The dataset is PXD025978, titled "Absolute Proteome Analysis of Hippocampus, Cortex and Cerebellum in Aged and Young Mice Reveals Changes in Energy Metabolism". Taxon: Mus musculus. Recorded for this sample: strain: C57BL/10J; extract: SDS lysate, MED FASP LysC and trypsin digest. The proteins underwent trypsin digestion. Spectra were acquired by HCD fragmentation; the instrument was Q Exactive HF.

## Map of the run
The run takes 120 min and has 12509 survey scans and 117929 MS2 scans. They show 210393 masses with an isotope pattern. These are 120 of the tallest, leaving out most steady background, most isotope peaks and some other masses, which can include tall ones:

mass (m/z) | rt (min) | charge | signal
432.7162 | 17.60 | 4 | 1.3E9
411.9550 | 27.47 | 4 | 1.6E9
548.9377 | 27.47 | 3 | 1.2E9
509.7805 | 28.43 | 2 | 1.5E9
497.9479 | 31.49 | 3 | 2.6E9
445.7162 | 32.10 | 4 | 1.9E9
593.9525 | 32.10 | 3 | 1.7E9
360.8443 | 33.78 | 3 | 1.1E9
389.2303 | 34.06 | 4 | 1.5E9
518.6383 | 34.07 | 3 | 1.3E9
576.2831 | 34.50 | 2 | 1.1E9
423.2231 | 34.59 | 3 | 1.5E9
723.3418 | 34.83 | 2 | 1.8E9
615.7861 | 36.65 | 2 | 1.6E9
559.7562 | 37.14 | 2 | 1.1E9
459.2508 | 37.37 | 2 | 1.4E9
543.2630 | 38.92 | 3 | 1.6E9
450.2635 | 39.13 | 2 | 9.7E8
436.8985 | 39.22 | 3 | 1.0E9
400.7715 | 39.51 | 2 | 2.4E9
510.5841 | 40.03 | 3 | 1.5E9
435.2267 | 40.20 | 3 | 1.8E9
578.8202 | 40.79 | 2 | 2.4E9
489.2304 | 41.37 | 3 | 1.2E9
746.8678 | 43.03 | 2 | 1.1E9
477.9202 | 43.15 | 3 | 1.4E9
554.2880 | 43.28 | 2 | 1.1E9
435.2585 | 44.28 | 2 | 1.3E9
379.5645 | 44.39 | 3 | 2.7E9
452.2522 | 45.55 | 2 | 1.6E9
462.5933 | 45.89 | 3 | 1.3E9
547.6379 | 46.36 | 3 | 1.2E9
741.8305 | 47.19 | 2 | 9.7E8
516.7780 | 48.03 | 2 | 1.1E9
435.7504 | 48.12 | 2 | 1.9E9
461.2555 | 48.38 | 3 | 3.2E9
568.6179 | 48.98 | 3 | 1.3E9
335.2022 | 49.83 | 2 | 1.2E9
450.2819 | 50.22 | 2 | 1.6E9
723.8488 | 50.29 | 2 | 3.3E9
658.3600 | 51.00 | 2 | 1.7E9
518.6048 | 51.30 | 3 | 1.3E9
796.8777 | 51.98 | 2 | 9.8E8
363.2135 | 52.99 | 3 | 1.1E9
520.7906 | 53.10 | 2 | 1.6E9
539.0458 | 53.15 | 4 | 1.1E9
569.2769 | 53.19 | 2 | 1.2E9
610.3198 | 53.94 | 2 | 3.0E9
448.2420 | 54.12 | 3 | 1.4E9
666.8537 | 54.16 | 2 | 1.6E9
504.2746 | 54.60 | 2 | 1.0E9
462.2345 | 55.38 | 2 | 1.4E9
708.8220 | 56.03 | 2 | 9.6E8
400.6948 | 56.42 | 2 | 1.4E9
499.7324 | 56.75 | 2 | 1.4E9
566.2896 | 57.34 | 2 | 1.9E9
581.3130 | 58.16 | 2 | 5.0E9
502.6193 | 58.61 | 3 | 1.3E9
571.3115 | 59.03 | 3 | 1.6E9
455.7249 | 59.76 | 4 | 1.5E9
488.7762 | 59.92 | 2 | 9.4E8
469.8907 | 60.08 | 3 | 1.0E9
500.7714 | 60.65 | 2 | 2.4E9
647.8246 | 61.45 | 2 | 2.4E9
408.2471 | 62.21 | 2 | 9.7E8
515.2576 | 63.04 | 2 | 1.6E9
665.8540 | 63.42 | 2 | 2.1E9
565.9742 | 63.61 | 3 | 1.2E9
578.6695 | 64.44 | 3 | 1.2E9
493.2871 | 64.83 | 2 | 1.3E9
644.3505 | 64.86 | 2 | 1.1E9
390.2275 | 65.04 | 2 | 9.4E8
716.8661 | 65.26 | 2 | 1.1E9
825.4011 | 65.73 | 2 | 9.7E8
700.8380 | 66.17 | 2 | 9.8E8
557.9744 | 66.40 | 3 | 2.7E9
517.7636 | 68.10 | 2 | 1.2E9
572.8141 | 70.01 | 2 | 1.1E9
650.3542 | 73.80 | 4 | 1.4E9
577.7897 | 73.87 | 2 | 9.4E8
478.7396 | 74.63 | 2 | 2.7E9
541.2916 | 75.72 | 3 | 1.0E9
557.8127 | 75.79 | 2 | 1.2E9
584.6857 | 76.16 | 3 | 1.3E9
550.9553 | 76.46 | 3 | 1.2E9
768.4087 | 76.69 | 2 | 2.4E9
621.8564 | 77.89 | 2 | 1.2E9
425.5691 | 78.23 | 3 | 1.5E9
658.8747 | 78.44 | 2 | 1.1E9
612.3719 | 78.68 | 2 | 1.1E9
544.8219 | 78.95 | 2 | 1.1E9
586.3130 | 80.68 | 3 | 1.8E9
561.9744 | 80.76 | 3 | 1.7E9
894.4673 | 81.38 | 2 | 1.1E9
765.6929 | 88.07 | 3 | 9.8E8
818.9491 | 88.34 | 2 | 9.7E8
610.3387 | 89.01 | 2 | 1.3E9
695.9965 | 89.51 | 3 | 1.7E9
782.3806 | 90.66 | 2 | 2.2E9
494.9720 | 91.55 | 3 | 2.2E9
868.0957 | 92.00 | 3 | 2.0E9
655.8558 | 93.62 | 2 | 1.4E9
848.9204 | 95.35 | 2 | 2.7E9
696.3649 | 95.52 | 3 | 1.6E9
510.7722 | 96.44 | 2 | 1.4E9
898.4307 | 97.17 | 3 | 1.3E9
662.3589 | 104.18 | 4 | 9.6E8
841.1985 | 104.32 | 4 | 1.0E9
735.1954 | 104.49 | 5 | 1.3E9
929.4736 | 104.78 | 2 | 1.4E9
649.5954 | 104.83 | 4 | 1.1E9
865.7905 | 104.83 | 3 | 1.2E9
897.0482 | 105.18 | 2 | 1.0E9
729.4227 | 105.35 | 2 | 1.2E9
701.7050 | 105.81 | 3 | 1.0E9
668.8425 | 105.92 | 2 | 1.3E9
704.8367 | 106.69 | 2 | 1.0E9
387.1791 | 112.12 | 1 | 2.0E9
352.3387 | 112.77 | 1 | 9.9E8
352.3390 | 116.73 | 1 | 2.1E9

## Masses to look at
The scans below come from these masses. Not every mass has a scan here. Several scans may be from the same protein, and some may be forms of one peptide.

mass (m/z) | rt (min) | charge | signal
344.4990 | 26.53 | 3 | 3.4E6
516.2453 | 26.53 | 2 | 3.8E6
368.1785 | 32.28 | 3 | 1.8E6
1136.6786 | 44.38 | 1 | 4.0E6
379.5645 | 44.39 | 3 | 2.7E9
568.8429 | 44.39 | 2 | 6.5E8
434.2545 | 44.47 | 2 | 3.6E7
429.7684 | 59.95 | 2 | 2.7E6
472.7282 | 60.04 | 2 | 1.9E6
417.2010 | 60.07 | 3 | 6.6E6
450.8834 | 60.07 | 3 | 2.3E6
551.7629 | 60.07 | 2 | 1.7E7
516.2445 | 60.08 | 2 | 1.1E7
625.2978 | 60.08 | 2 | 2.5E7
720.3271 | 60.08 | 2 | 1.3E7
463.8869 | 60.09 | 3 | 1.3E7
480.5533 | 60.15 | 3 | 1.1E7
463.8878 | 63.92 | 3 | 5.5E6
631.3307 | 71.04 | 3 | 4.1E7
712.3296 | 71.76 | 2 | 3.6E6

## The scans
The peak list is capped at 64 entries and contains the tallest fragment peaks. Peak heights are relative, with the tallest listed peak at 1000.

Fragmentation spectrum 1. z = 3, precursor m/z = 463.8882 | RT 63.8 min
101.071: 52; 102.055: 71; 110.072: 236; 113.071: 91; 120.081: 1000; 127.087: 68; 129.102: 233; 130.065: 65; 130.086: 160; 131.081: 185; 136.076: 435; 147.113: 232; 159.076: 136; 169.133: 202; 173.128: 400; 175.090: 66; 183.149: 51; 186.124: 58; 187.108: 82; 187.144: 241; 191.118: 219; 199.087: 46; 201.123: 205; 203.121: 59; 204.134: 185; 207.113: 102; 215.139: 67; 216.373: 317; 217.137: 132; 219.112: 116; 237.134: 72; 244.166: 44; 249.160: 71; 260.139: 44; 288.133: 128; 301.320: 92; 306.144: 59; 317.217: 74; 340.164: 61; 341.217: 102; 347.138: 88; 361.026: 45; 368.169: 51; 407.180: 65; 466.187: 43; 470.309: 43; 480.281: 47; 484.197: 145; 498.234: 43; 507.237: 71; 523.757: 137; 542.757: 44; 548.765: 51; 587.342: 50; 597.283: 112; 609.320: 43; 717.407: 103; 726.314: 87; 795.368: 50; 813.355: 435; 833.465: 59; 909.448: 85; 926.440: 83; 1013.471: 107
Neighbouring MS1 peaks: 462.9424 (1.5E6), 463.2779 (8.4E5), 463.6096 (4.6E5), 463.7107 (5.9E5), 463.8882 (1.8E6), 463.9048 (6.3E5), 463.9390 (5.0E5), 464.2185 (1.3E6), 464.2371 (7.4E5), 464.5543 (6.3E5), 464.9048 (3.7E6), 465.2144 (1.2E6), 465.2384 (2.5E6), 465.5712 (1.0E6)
Ranked matches: {"GTFASLSELHCD(-18.01)K": "85%"}
From: Hemoglobin subunit beta-1 (Hbb-b1, P02088) (or a close relative)
Fragment assignments:
- Imm-E, 102.055
- Imm-H, 110.072
- Imm-F, 120.081
- y1-H2O, 129.102
- y1-NH3, 130.086
- a2, 131.081
- y1, 147.113
- b2, 159.076
- int. SL-CO, 173.128
- int. FA-CO, 191.118
- int. SL, 201.123
- int. FA, 219.112
- b3-H2O, 288.133
- b3, 306.144
- y3, 347.138
- y7++, 407.180
- y4-H2O, 466.187
- y4, 484.197
- y9-H2O++, 498.234
- y9++, 507.237
- y10++, 542.757
- y5, 597.283
- y7, 813.355
- y8, 926.440
- y9, 1013.471

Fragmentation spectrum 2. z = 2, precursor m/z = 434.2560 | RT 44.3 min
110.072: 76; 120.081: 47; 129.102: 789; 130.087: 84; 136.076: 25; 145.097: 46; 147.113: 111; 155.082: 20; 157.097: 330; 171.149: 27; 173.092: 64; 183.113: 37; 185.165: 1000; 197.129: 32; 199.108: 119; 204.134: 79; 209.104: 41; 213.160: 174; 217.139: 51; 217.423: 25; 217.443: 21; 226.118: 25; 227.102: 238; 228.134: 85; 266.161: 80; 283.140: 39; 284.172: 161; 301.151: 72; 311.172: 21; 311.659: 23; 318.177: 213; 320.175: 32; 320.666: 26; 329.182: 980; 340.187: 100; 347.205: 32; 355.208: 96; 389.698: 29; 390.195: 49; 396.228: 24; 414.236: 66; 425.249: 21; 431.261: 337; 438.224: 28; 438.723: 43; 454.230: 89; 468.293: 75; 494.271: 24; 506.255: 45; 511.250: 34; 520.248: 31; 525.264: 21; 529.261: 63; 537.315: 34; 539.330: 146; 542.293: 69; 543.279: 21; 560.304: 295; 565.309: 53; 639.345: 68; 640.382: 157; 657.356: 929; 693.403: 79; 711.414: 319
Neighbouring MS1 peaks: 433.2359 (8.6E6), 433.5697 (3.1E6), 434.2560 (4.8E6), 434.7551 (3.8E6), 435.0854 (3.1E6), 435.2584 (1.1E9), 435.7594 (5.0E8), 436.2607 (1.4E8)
Ranked matches: {"GVATALAHK": "99%"}
From: Hemoglobin subunit beta-1 (Hbb-b1, P02088) (or a close relative)
Fragment assignments:
- Imm-H, 110.072
- a2, 129.102
- y1-NH3, 130.087
- int. AT-CO, 145.097
- y1, 147.113
- int. AT-H2O, 155.082
- b2, 157.097
- int. AT, 173.092
- int. AH, 209.104
- b3, 228.134
- y2-H2O, 266.161
- y2, 284.172
- b4-H2O, 311.172
- b4, 329.182
- y7-H2O++, 347.205
- y3, 355.208
- parent-H2O++, 425.249
- y4, 468.293
- y5, 539.330
- y6, 640.382
- y7-H2O, 693.403
- y7, 711.414

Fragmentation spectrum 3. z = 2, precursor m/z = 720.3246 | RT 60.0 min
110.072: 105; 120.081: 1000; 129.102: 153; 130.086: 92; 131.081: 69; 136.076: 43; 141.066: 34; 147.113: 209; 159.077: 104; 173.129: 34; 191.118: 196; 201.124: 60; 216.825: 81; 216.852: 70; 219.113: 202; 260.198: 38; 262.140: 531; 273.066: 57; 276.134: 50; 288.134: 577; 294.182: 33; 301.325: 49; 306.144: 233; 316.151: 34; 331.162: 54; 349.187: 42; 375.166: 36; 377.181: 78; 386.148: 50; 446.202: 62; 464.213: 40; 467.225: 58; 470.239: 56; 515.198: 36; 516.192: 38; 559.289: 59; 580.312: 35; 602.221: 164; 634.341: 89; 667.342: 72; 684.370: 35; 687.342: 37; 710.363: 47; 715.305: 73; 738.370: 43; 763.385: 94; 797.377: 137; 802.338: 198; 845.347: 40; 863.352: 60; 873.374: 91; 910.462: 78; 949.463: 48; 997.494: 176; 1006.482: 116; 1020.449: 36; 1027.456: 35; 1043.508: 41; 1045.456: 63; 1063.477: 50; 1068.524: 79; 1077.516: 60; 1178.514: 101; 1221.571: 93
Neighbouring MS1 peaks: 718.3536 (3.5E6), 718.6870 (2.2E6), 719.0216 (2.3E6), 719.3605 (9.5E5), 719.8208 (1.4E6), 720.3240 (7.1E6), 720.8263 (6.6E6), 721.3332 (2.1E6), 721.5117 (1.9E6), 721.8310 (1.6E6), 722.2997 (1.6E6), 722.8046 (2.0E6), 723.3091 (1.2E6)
Relative to scan 1, the neutral mass is about 49.99 Da heavier. Shared peaks include scan 1's b2, b3 and y1. Shifted by that mass: that scan's y7 to 863.352, y9 to 1063.477.
Ranked matches: {"GTFASLSELHC(+31.99)DK": "90%"}
From: Hemoglobin subunit beta-1 (Hbb-b1, P02088) (or a close relative)
Fragment assignments:
- Imm-H, 110.072
- Imm-F, 120.081
- y1-H2O, 129.102
- y1-NH3, 130.086
- a2, 131.081
- b2-H2O, 141.066
- y1, 147.113
- b2, 159.077
- int. SL-CO, 173.129
- int. FA-CO, 191.118
- int. SL, 201.124
- int. FA, 219.113
- y2, 262.140
- int. HC(+31.99), 273.066
- b3-H2O, 288.134
- b3, 306.144
- a4, 349.187
- b4, 377.181
- int. LHC(+31.99), 386.148
- b5-H2O, 446.202
- b5, 464.213
- int. SELH, 467.225
- y4-H2O, 516.192
- b6-H2O, 559.289
- y7-H2O, 845.347
- y7, 863.352
- b10, 1043.508
- y9-H2O, 1045.456
- y9, 1063.477
- b11, 1178.514

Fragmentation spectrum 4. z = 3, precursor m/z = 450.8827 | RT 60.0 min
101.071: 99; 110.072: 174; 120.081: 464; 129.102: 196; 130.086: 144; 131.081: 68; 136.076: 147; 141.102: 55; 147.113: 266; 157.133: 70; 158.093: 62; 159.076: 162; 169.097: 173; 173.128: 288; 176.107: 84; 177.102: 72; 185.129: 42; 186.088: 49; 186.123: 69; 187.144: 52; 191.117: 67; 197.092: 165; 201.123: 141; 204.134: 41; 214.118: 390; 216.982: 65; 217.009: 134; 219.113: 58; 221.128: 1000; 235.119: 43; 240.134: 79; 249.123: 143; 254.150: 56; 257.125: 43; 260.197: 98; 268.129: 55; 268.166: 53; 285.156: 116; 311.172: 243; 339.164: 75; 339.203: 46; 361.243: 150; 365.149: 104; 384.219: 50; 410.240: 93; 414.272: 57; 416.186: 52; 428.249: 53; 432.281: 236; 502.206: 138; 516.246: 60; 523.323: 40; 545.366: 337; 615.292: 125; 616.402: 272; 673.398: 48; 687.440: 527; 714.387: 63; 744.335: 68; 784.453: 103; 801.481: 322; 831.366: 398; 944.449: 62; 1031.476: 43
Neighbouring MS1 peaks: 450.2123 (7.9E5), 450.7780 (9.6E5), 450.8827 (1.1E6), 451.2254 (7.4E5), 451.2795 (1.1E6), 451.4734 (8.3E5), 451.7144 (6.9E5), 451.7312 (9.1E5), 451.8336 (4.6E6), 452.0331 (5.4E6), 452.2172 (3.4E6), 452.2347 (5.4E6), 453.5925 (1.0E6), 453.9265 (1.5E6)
Ranked matches: {"TFASLSELHCDK": "99%"}
From: Hemoglobin subunit beta-1 (Hbb-b1, P02088) (or a close relative)
Fragment assignments:
- Imm-H, 110.072
- Imm-F, 120.081
- y1-H2O, 129.102
- y1-NH3, 130.086
- y1, 147.113
- a2, 221.128
- b2, 249.123
- y3, 365.149
- y7++, 416.186
- y4, 502.206
- y9++, 516.246
- y5, 615.292
- y6, 744.335
- y7, 831.366
- y8, 944.449
- y9, 1031.476

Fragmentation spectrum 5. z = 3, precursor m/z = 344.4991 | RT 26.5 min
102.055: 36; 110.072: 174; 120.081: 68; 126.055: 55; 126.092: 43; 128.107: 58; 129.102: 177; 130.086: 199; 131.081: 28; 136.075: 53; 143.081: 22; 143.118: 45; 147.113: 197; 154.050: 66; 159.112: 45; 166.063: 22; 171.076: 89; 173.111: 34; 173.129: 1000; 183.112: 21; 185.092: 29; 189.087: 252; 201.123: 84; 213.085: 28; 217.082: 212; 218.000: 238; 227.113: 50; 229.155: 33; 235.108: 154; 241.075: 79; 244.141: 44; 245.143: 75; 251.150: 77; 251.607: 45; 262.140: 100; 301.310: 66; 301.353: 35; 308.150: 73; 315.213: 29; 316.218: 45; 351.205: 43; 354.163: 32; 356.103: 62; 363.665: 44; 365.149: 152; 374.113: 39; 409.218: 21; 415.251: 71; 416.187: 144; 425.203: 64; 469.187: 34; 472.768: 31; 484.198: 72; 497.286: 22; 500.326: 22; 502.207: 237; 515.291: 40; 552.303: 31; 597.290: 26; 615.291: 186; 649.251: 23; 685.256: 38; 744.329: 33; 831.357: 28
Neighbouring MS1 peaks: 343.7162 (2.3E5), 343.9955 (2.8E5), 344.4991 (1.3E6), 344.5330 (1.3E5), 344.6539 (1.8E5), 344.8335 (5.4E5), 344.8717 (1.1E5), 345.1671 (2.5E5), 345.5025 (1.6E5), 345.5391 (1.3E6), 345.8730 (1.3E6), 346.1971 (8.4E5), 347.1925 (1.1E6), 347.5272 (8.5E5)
Compared with scan 4, the neutral mass is about 319.15 Da lighter. The peaks in common include that scan's y1, y3, y4, y5, y6 and y7++.
Ranked matches: {"SLSELHCDK": "99%"}
From: Hemoglobin subunit beta-1 (Hbb-b1, P02088) (or a close relative)
Fragment assignments:
- Imm-E, 102.055
- Imm-H, 110.072
- y1-H2O, 129.102
- y1-NH3, 130.086
- y1, 147.113
- a2, 173.129
- b2-H2O, 183.112
- int. SE-CO, 189.087
- b2, 201.123
- int. SE, 217.082
- int. HC, 241.075
- int. LH, 251.150
- y4++, 251.607
- y2, 262.140
- y5++, 308.150
- int. HCD, 356.103
- y6-H2O++, 363.665
- y3, 365.149
- y7++, 416.187
- int. LHCD, 469.187
- y4-H2O, 484.198
- y4, 502.207
- y5, 615.291
- y6, 744.329

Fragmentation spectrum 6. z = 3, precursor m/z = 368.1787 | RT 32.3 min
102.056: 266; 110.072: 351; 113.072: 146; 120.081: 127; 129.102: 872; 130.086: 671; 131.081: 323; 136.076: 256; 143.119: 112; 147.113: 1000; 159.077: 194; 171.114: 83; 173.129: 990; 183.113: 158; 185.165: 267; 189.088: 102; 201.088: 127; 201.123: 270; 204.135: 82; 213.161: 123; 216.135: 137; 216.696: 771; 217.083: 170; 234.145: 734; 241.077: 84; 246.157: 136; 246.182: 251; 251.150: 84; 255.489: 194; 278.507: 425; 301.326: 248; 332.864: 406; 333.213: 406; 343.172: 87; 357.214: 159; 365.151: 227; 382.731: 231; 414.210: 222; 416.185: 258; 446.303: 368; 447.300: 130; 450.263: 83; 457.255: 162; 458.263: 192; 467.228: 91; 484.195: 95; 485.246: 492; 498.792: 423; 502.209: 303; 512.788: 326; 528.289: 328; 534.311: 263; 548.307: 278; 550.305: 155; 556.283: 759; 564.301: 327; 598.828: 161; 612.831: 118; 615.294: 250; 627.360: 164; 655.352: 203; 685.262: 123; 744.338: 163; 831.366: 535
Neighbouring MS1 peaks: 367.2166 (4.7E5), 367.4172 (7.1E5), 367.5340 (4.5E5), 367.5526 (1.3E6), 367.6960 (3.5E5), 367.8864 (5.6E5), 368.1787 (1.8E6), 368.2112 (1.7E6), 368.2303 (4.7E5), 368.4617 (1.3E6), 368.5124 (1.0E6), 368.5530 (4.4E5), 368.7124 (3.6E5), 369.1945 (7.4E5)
Relative to scan 5, this peptide measures about 71.04 Da heavier. Shared peaks include that scan's y1, y3, y4, y5, y6 and y7++.
Ranked matches: {"ASLSELHCDK": "99%"}
From: Hemoglobin subunit beta-1 (Hbb-b1, P02088) (or a close relative)
Fragment assignments:
- Imm-E, 102.056
- Imm-H, 110.072
- y1-H2O, 129.102
- y1-NH3, 130.086
- a2, 131.081
- y1, 147.113
- b2, 159.077
- y3, 365.151
- y7++, 416.185
- int. SELH, 467.228
- y4-H2O, 484.195
- y4, 502.209
- y5, 615.294
- y6, 744.338
- y7, 831.366

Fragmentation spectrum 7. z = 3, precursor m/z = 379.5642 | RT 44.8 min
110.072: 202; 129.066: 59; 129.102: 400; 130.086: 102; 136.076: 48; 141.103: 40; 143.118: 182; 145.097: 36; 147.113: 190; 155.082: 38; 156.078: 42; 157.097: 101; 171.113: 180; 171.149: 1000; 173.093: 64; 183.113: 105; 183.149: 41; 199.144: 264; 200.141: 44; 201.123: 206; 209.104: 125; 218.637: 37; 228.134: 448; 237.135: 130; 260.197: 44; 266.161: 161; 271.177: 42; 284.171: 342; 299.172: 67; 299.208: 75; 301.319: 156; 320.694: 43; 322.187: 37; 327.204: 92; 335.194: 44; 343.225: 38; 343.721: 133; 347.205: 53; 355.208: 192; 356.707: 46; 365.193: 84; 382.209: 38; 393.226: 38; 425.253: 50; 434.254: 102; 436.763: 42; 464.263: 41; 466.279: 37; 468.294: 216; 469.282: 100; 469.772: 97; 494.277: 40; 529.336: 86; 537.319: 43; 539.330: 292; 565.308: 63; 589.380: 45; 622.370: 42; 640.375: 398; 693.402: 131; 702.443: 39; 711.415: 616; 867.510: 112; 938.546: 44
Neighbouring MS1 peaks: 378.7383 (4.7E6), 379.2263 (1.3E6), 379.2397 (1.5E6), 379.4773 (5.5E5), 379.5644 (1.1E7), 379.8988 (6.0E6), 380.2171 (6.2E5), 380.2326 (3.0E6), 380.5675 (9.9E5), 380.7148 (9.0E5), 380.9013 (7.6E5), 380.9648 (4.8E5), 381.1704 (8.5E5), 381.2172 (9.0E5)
Against scan 2, the neutral mass is about 269.17 Da heavier. Shared peaks include scan 2's y1, y2, y3, y4, y5, y6 and y7.
Ranked matches: {"VVAGVATALAHK": "99%"}
From: Hemoglobin subunit beta-1 (Hbb-b1, P02088) (or a close relative)
Fragment assignments:
- Imm-H, 110.072
- int. AG, 129.066
- y1-H2O, 129.102
- y1-NH3, 130.086
- int. VA-CO, 143.118
- int. AT-CO, 145.097
- y1, 147.113
- int. AT-H2O, 155.082
- int. GV, 157.097
- int. VA, 171.113
- a2, 171.149
- int. AT, 173.093
- b2, 199.144
- int. AH, 209.104
- int. VAG, 228.134
- y2-H2O, 266.161
- y2, 284.171
- int. AGVA, 299.172
- a4, 299.208
- y6++, 320.694
- int. LAH, 322.187
- b4, 327.204
- y7-H2O++, 347.205
- y3, 355.208
- int. ALAH, 393.226
- y9-H2O++, 425.253
- y9++, 434.254
- y4, 468.294
- y10++, 469.772
- y5, 539.330
- y6-H2O, 622.370
- y6, 640.375
- y7-H2O, 693.402
- y7, 711.415
- y9, 867.510
- y10, 938.546

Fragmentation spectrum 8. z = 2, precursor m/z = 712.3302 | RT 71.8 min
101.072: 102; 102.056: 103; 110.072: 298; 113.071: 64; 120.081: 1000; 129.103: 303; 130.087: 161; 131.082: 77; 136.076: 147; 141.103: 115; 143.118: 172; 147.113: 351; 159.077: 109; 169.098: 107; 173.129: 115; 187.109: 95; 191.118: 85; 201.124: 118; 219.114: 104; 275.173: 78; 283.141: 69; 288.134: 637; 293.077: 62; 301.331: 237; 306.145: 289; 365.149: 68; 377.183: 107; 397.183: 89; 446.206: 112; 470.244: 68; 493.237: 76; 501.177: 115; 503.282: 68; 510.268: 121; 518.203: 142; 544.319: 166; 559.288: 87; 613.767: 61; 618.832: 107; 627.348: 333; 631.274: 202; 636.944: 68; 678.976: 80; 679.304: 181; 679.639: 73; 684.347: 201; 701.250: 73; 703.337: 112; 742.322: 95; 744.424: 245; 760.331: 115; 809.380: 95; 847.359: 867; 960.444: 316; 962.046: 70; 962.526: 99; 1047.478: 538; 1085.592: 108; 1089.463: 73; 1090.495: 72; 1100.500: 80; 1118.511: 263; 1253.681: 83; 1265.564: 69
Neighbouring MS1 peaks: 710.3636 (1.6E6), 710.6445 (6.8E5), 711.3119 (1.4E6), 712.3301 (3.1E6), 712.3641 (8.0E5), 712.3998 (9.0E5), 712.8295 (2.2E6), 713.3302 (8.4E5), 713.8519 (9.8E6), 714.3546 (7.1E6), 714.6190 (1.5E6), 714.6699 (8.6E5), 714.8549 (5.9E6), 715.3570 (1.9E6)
Relative to scan 3, this peptide measures about 15.99 Da lighter. The peaks in common include scan 3's b2, b3, b4 and y1. Shifted by that mass: that scan's y7 to 847.359, y9 to 1047.478.
Ranked matches: {"GTFASLSELH(+15.99)CDK": "75%"}
From: Hemoglobin subunit beta-1 (Hbb-b1, P02088) (or a close relative), if the peptide is right
Fragment assignments:
- Imm-E, 102.056
- Imm-H, 110.072
- Imm-F, 120.081
- y1-H2O, 129.103
- y1-NH3, 130.087
- a2, 131.082
- y1, 147.113
- b2, 159.077
- int. SL-CO, 173.129
- int. FA-CO, 191.118
- int. SL, 201.124
- int. FA, 219.114
- b3-H2O, 288.134
- b3, 306.145
- y3, 365.149
- b4, 377.183
- b5-H2O, 446.206
- y4-NH3, 501.177
- y4, 518.203
- b6-H2O, 559.288
- y6-H2O, 742.322
- y6, 760.331
- y7, 847.359
- y8, 960.444
- y9, 1047.478
- y10-H2O, 1100.500
- y10, 1118.511

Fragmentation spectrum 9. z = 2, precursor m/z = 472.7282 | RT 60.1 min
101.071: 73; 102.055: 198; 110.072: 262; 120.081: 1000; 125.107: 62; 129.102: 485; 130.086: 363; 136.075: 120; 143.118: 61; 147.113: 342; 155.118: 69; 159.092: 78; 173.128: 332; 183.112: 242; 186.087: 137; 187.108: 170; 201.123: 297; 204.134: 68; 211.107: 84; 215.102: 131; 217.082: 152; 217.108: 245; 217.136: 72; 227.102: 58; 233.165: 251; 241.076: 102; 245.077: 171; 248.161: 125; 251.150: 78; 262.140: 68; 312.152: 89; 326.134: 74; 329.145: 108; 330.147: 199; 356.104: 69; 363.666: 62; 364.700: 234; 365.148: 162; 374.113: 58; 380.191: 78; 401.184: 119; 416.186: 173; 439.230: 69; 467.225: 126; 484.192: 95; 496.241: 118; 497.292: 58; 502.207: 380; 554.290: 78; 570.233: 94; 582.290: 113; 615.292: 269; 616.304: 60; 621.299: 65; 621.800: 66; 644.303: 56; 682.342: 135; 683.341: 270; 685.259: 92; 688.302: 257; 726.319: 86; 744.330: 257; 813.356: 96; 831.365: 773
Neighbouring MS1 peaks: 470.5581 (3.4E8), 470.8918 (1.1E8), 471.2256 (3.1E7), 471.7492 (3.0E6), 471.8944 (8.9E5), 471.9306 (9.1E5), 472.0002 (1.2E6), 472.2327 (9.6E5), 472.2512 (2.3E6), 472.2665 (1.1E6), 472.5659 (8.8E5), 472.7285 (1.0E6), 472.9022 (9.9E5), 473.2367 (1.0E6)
Compared with scan 5, the neutral mass is about 87.03 Da lighter. The peaks in common include that scan's y1, y2, y3, y4, y5, y6 and y7++.
Ranked matches: {"LSELHCDK": "99%"}
From: Hemoglobin subunit beta-1 (Hbb-b1, P02088) (or a close relative)
Fragment assignments:
- Imm-E, 102.055
- Imm-H, 110.072
- y1-H2O, 129.102
- y1-NH3, 130.086
- y1, 147.113
- a2, 173.128
- b2-H2O, 183.112
- b2, 201.123
- y2, 262.140
- b3-H2O, 312.152
- int. HCD, 356.104
- y6-H2O++, 363.666
- y3, 365.148
- int. ELH, 380.191
- y7++, 416.186
- int. SELH, 467.225
- y4-H2O, 484.192
- y4, 502.207
- y5, 615.292
- y6-H2O, 726.319
- y6, 744.330
- y7-H2O, 813.356
- y7, 831.365

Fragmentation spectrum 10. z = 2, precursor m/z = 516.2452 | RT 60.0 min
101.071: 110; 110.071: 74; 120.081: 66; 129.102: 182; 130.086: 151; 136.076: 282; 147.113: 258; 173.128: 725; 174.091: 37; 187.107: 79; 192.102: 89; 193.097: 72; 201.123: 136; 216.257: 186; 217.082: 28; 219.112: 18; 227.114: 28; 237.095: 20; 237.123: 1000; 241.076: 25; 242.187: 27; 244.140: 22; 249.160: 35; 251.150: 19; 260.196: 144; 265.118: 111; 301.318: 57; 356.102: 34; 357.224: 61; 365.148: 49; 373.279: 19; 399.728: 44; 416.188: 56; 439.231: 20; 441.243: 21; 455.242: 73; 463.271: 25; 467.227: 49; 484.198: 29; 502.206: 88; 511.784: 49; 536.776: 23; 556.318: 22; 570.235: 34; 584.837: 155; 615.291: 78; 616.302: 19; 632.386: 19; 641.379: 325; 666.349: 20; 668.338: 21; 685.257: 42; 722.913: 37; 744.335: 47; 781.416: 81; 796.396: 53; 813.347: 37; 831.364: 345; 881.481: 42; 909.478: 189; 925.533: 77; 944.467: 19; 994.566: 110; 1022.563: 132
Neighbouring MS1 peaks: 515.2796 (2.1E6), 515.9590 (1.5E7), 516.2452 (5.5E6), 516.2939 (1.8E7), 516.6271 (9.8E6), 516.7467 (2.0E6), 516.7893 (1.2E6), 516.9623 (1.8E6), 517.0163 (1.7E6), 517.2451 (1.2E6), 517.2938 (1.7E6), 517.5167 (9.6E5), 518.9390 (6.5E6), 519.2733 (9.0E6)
Same neutral mass as scan 5, at another charge, but 34 min later. The peaks in common include scan 5's b2, y1, y3, y4, y5, y6 and y7++.
Ranked matches: {"SLSELHCDK": "99%"}
From: Hemoglobin subunit beta-1 (Hbb-b1, P02088) (or a close relative)
Fragment assignments:
- Imm-H, 110.071
- y1-H2O, 129.102
- y1-NH3, 130.086
- y1, 147.113
- a2, 173.128
- b2, 201.123
- int. HCD, 356.102
- y3, 365.148
- y7++, 416.188
- int. SELH, 467.227
- y4-H2O, 484.198
- y4, 502.206
- y5, 615.291
- y6, 744.335
- y7-H2O, 813.347
- y7, 831.364

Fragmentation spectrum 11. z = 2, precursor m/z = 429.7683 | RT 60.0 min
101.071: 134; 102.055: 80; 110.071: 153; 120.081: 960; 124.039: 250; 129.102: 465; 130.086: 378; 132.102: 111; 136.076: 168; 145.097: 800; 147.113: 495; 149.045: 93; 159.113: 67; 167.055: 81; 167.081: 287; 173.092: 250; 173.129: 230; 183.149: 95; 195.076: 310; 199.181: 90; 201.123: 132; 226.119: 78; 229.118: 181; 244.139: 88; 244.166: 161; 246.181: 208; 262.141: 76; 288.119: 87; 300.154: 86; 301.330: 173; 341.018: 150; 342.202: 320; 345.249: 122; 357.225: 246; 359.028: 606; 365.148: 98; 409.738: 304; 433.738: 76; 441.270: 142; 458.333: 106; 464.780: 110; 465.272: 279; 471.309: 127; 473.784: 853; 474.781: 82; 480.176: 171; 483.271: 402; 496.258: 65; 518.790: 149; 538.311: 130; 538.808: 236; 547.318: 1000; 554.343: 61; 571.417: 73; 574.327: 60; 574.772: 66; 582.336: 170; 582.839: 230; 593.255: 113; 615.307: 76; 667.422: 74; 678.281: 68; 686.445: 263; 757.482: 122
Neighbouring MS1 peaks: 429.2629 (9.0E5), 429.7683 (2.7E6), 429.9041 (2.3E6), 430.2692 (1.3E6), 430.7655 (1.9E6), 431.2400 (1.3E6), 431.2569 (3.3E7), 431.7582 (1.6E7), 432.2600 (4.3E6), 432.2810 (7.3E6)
Ranked matches: {"TADLLVVK": "99%"}
From: Sodium-dependent noradrenaline transporter (Slc6a2, O55192)
Fragment assignments:
- y1-H2O, 129.102
- y1-NH3, 130.086
- a2, 145.097
- y1, 147.113
- b2, 173.092
- y2, 246.181
- b3, 288.119
- int. ADL, 300.154
- int. DLL, 342.202
- y3, 345.249
- int. DLLV, 441.270
- y4, 458.333
- y5, 571.417
- y6, 686.445
- y7, 757.482

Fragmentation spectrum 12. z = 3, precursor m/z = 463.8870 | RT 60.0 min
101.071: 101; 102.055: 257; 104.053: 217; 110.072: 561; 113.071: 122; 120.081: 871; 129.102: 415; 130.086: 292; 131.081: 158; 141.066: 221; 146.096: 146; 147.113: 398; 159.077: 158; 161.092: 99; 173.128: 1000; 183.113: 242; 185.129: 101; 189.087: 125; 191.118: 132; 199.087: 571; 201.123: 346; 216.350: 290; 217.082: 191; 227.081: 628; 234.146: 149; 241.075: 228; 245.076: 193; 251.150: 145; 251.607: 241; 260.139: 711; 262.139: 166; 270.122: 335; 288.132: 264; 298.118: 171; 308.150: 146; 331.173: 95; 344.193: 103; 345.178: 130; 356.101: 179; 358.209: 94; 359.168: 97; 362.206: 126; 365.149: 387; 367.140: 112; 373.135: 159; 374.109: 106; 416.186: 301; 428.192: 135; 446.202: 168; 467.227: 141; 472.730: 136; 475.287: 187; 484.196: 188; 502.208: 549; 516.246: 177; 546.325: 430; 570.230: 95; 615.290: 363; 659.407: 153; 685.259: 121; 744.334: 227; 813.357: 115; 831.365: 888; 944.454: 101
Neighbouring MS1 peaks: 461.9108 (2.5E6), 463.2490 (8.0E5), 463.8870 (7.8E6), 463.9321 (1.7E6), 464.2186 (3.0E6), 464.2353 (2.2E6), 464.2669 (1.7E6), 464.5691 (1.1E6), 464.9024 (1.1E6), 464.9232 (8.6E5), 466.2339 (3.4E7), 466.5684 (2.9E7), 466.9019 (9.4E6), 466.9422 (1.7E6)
Against scan 4, this peptide measures about 39.01 Da heavier. The two peak together, so the shorter may have broken off the longer in the ion source. Shared peaks include that scan's y3, y4, y5, y6, y7, y7++, y8 and y9++. Moved by the same mass: scan 4's b2 to 288.132 (b3 here).
Ranked matches: {"GT(-18.01)FASLSELHCDK": "70%"}
From: Hemoglobin subunit beta-1 (Hbb-b1, P02088) (or a close relative), if the peptide is right
Fragment assignments:
- Imm-E, 102.055
- Imm-H, 110.072
- a2, 113.071
- Imm-F, 120.081
- y1-H2O, 129.102
- y1-NH3, 130.086
- int. AS-CO, 131.081
- b2, 141.066
- y1, 147.113
- int. AS, 159.077
- int. SL-CO, 173.128
- int. SL-H2O, 183.113
- int. SE-CO, 189.087
- int. SL, 201.123
- int. SE, 217.082
- int. HC, 241.075
- int. LH, 251.150
- y4++, 251.607
- a3, 260.139
- y2, 262.139
- b3-H2O, 270.122
- b3, 288.132
- y5++, 308.150
- int. HCD, 356.101
- b4, 359.168
- y3, 365.149
- y7++, 416.186
- b5-H2O, 428.192
- b5, 446.202
- int. SELH, 467.227
- y8++, 472.730
- y4-H2O, 484.196
- y4, 502.208
- y9++, 516.246
- y5, 615.290
- y6, 744.334
- y7-H2O, 813.357
- y7, 831.365
- y8, 944.454

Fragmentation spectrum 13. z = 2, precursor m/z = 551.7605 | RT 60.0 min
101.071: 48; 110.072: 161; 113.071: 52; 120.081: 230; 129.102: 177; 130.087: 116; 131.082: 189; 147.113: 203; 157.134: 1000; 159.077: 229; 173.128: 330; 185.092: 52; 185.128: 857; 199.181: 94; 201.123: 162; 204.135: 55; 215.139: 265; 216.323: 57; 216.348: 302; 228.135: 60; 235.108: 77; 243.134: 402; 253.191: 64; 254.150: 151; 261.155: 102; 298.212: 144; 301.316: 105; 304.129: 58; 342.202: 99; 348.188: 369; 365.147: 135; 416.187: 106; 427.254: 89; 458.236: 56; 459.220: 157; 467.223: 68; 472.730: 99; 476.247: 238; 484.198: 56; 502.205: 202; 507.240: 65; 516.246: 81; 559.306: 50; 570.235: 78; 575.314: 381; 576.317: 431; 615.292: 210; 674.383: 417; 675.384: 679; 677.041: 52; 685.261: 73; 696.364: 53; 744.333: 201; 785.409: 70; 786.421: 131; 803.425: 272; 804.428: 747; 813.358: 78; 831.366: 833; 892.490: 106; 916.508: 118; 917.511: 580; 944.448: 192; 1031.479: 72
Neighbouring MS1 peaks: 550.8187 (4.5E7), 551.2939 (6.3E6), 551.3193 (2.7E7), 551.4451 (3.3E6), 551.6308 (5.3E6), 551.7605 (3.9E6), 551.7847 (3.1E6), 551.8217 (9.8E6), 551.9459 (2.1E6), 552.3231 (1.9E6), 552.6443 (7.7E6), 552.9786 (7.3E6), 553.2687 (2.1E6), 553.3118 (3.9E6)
Same neutral mass as scan 6, in a different charge state, but 28 min later. The peaks in common include scan 6's b2, y1, y3, y4, y5, y6, y7 and y7++.
Ranked matches: {"ASLSELHCDK": "90%"}
From: Hemoglobin subunit beta-1 (Hbb-b1, P02088) (or a close relative)
Fragment assignments:
- Imm-H, 110.072
- y1-H2O, 129.102
- y1-NH3, 130.087
- a2, 131.082
- y1, 147.113
- b2, 159.077
- b3-H2O, 254.150
- y3, 365.147
- y7++, 416.187
- int. SELH, 467.223
- y8++, 472.730
- y4-H2O, 484.198
- y4, 502.205
- y9-H2O++, 507.240
- y9++, 516.246
- y5, 615.292
- y6, 744.333
- y7-H2O, 813.358
- y7, 831.366
- y8, 944.448
- y9, 1031.479

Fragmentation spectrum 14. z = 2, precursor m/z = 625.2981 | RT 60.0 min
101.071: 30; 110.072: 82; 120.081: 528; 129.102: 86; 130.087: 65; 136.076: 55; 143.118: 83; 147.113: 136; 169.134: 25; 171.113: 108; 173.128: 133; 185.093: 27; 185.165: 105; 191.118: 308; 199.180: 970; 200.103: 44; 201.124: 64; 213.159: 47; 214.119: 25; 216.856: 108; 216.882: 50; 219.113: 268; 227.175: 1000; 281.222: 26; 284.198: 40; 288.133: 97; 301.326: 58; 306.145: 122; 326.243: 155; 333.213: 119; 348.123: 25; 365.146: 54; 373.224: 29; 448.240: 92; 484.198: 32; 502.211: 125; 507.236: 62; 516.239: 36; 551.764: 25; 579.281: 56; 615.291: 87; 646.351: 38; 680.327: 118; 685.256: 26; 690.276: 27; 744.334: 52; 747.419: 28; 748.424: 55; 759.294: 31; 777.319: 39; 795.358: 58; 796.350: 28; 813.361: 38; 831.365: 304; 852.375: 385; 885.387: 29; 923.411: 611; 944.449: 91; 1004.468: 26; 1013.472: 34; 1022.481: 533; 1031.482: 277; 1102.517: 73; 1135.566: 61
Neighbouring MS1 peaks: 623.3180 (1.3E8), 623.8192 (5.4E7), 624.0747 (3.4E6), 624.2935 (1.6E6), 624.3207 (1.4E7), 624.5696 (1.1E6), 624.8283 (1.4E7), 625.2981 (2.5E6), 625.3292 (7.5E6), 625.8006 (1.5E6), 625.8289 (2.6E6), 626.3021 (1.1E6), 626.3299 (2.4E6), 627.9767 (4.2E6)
Compared with scan 4, this peptide measures about 101.04 Da lighter. The two peak together, so the shorter may have broken off the longer in the ion source. Shared peaks include that scan's y3, y4, y5, y6, y7, y8, y9 and y9++.
Ranked matches: {"FASLSELHCDK": "99%"}
From: Hemoglobin subunit beta-1 (Hbb-b1, P02088) (or a close relative)
Fragment assignments:
- Imm-H, 110.072
- Imm-F, 120.081
- y1-H2O, 129.102
- y1-NH3, 130.087
- y1, 147.113
- a2, 191.118
- b2, 219.113
- b3-H2O, 288.133
- b3, 306.145
- y3-NH3, 348.123
- y3, 365.146
- y4-H2O, 484.198
- y4, 502.211
- y9-H2O++, 507.236
- y9++, 516.239
- y10++, 551.764
- y5, 615.291
- y6, 744.334
- y7-H2O, 813.361
- y7, 831.365
- y8, 944.449
- y9-H2O, 1013.472
- y9, 1031.482
- y10, 1102.517

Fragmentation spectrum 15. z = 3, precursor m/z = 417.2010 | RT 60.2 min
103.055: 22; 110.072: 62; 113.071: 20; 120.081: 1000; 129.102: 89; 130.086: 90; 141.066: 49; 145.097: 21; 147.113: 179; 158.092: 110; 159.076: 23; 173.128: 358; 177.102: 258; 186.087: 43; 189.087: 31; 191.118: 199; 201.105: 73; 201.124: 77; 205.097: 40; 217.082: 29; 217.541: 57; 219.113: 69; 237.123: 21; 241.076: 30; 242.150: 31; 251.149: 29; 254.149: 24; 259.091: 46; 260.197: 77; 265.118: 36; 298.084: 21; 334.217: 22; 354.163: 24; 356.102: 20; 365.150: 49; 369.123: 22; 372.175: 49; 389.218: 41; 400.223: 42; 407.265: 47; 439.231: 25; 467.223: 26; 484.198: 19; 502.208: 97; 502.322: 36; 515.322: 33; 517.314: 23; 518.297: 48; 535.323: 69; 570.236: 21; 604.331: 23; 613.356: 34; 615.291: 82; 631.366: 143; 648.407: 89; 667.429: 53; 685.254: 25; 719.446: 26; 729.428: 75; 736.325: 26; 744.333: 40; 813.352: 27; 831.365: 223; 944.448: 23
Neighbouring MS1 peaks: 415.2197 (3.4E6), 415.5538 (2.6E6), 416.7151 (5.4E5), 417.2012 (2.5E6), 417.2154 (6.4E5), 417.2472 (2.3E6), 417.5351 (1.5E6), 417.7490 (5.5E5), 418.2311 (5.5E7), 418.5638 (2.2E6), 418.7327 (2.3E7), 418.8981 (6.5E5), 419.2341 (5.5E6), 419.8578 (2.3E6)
The same neutral mass as scan 14, in a different charge state and at about the same time. Recurring here: scan 14's b2, y1, y3, y4, y5, y6, y7 and y8.
Ranked matches: {"FASLSELHCDK": "99%"}
From: Hemoglobin subunit beta-1 (Hbb-b1, P02088) (or a close relative)
Fragment assignments:
- Imm-H, 110.072
- Imm-F, 120.081
- y1-H2O, 129.102
- y1-NH3, 130.086
- int. AS-H2O, 141.066
- y1, 147.113
- int. AS, 159.076
- int. SL-CO, 173.128
- int. SE-CO, 189.087
- a2, 191.118
- int. SL, 201.124
- int. SE, 217.082
- b2, 219.113
- int. HC, 241.076
- int. LH, 251.149
- int. HCD, 356.102
- y3, 365.150
- int. SELH, 467.223
- y4-H2O, 484.198
- y4, 502.208
- y5, 615.291
- y6, 744.333
- y7-H2O, 813.352
- y7, 831.365
- y8, 944.448

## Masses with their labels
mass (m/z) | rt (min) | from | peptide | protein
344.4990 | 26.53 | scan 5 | SLSELHCDK | Hbb-b1 (or a close relative)
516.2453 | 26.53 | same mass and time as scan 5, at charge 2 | SLSELHCDK | Hbb-b1 (or a close relative)
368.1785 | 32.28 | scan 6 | ASLSELHCDK | Hbb-b1 (or a close relative)
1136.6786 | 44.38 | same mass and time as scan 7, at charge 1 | VVAGVATALAHK | Hbb-b1 (or a close relative)
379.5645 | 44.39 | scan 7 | VVAGVATALAHK | Hbb-b1 (or a close relative)
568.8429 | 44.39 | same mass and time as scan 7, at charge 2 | VVAGVATALAHK | Hbb-b1 (or a close relative)
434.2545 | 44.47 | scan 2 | GVATALAHK | Hbb-b1 (or a close relative)
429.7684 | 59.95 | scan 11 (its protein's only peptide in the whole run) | TADLLVVK | Slc6a2 (rests on one peptide)
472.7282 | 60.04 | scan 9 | LSELHCDK | Hbb-b1 (or a close relative)
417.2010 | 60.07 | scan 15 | FASLSELHCDK | Hbb-b1 (or a close relative)
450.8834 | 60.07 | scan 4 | TFASLSELHCDK | Hbb-b1 (or a close relative)
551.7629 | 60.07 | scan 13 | ASLSELHCDK | Hbb-b1 (or a close relative)
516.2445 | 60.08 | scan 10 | SLSELHCDK | Hbb-b1 (or a close relative)
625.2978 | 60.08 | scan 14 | FASLSELHCDK | Hbb-b1 (or a close relative)
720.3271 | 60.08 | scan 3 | GTFASLSELHC(+31.99)DK | Hbb-b1 (or a close relative)
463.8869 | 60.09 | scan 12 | GT(-18.01)FASLSELHCDK (uncertain) | Hbb-b1 (or a close relative), if the peptide is right
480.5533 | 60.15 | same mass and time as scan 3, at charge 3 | GTFASLSELHC(+31.99)DK | Hbb-b1 (or a close relative)
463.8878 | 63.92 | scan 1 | GTFASLSELHCD(-18.01)K | Hbb-b1 (or a close relative)
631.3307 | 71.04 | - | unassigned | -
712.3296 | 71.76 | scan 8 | GTFASLSELH(+15.99)CDK (uncertain) | Hbb-b1 (or a close relative), if the peptide is right

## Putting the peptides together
- Scans 1, 2, 3, 4, 5, 6, 7, 9, 10, 13, 14 and 15: 8 peptides of Hemoglobin subunit beta-1 (Hbb-b1, P02088). These scans cover residues 84-96 and 134-145 of its 147 residues. Each could also come from a close relative. Scans 8 and 12 may belong here too.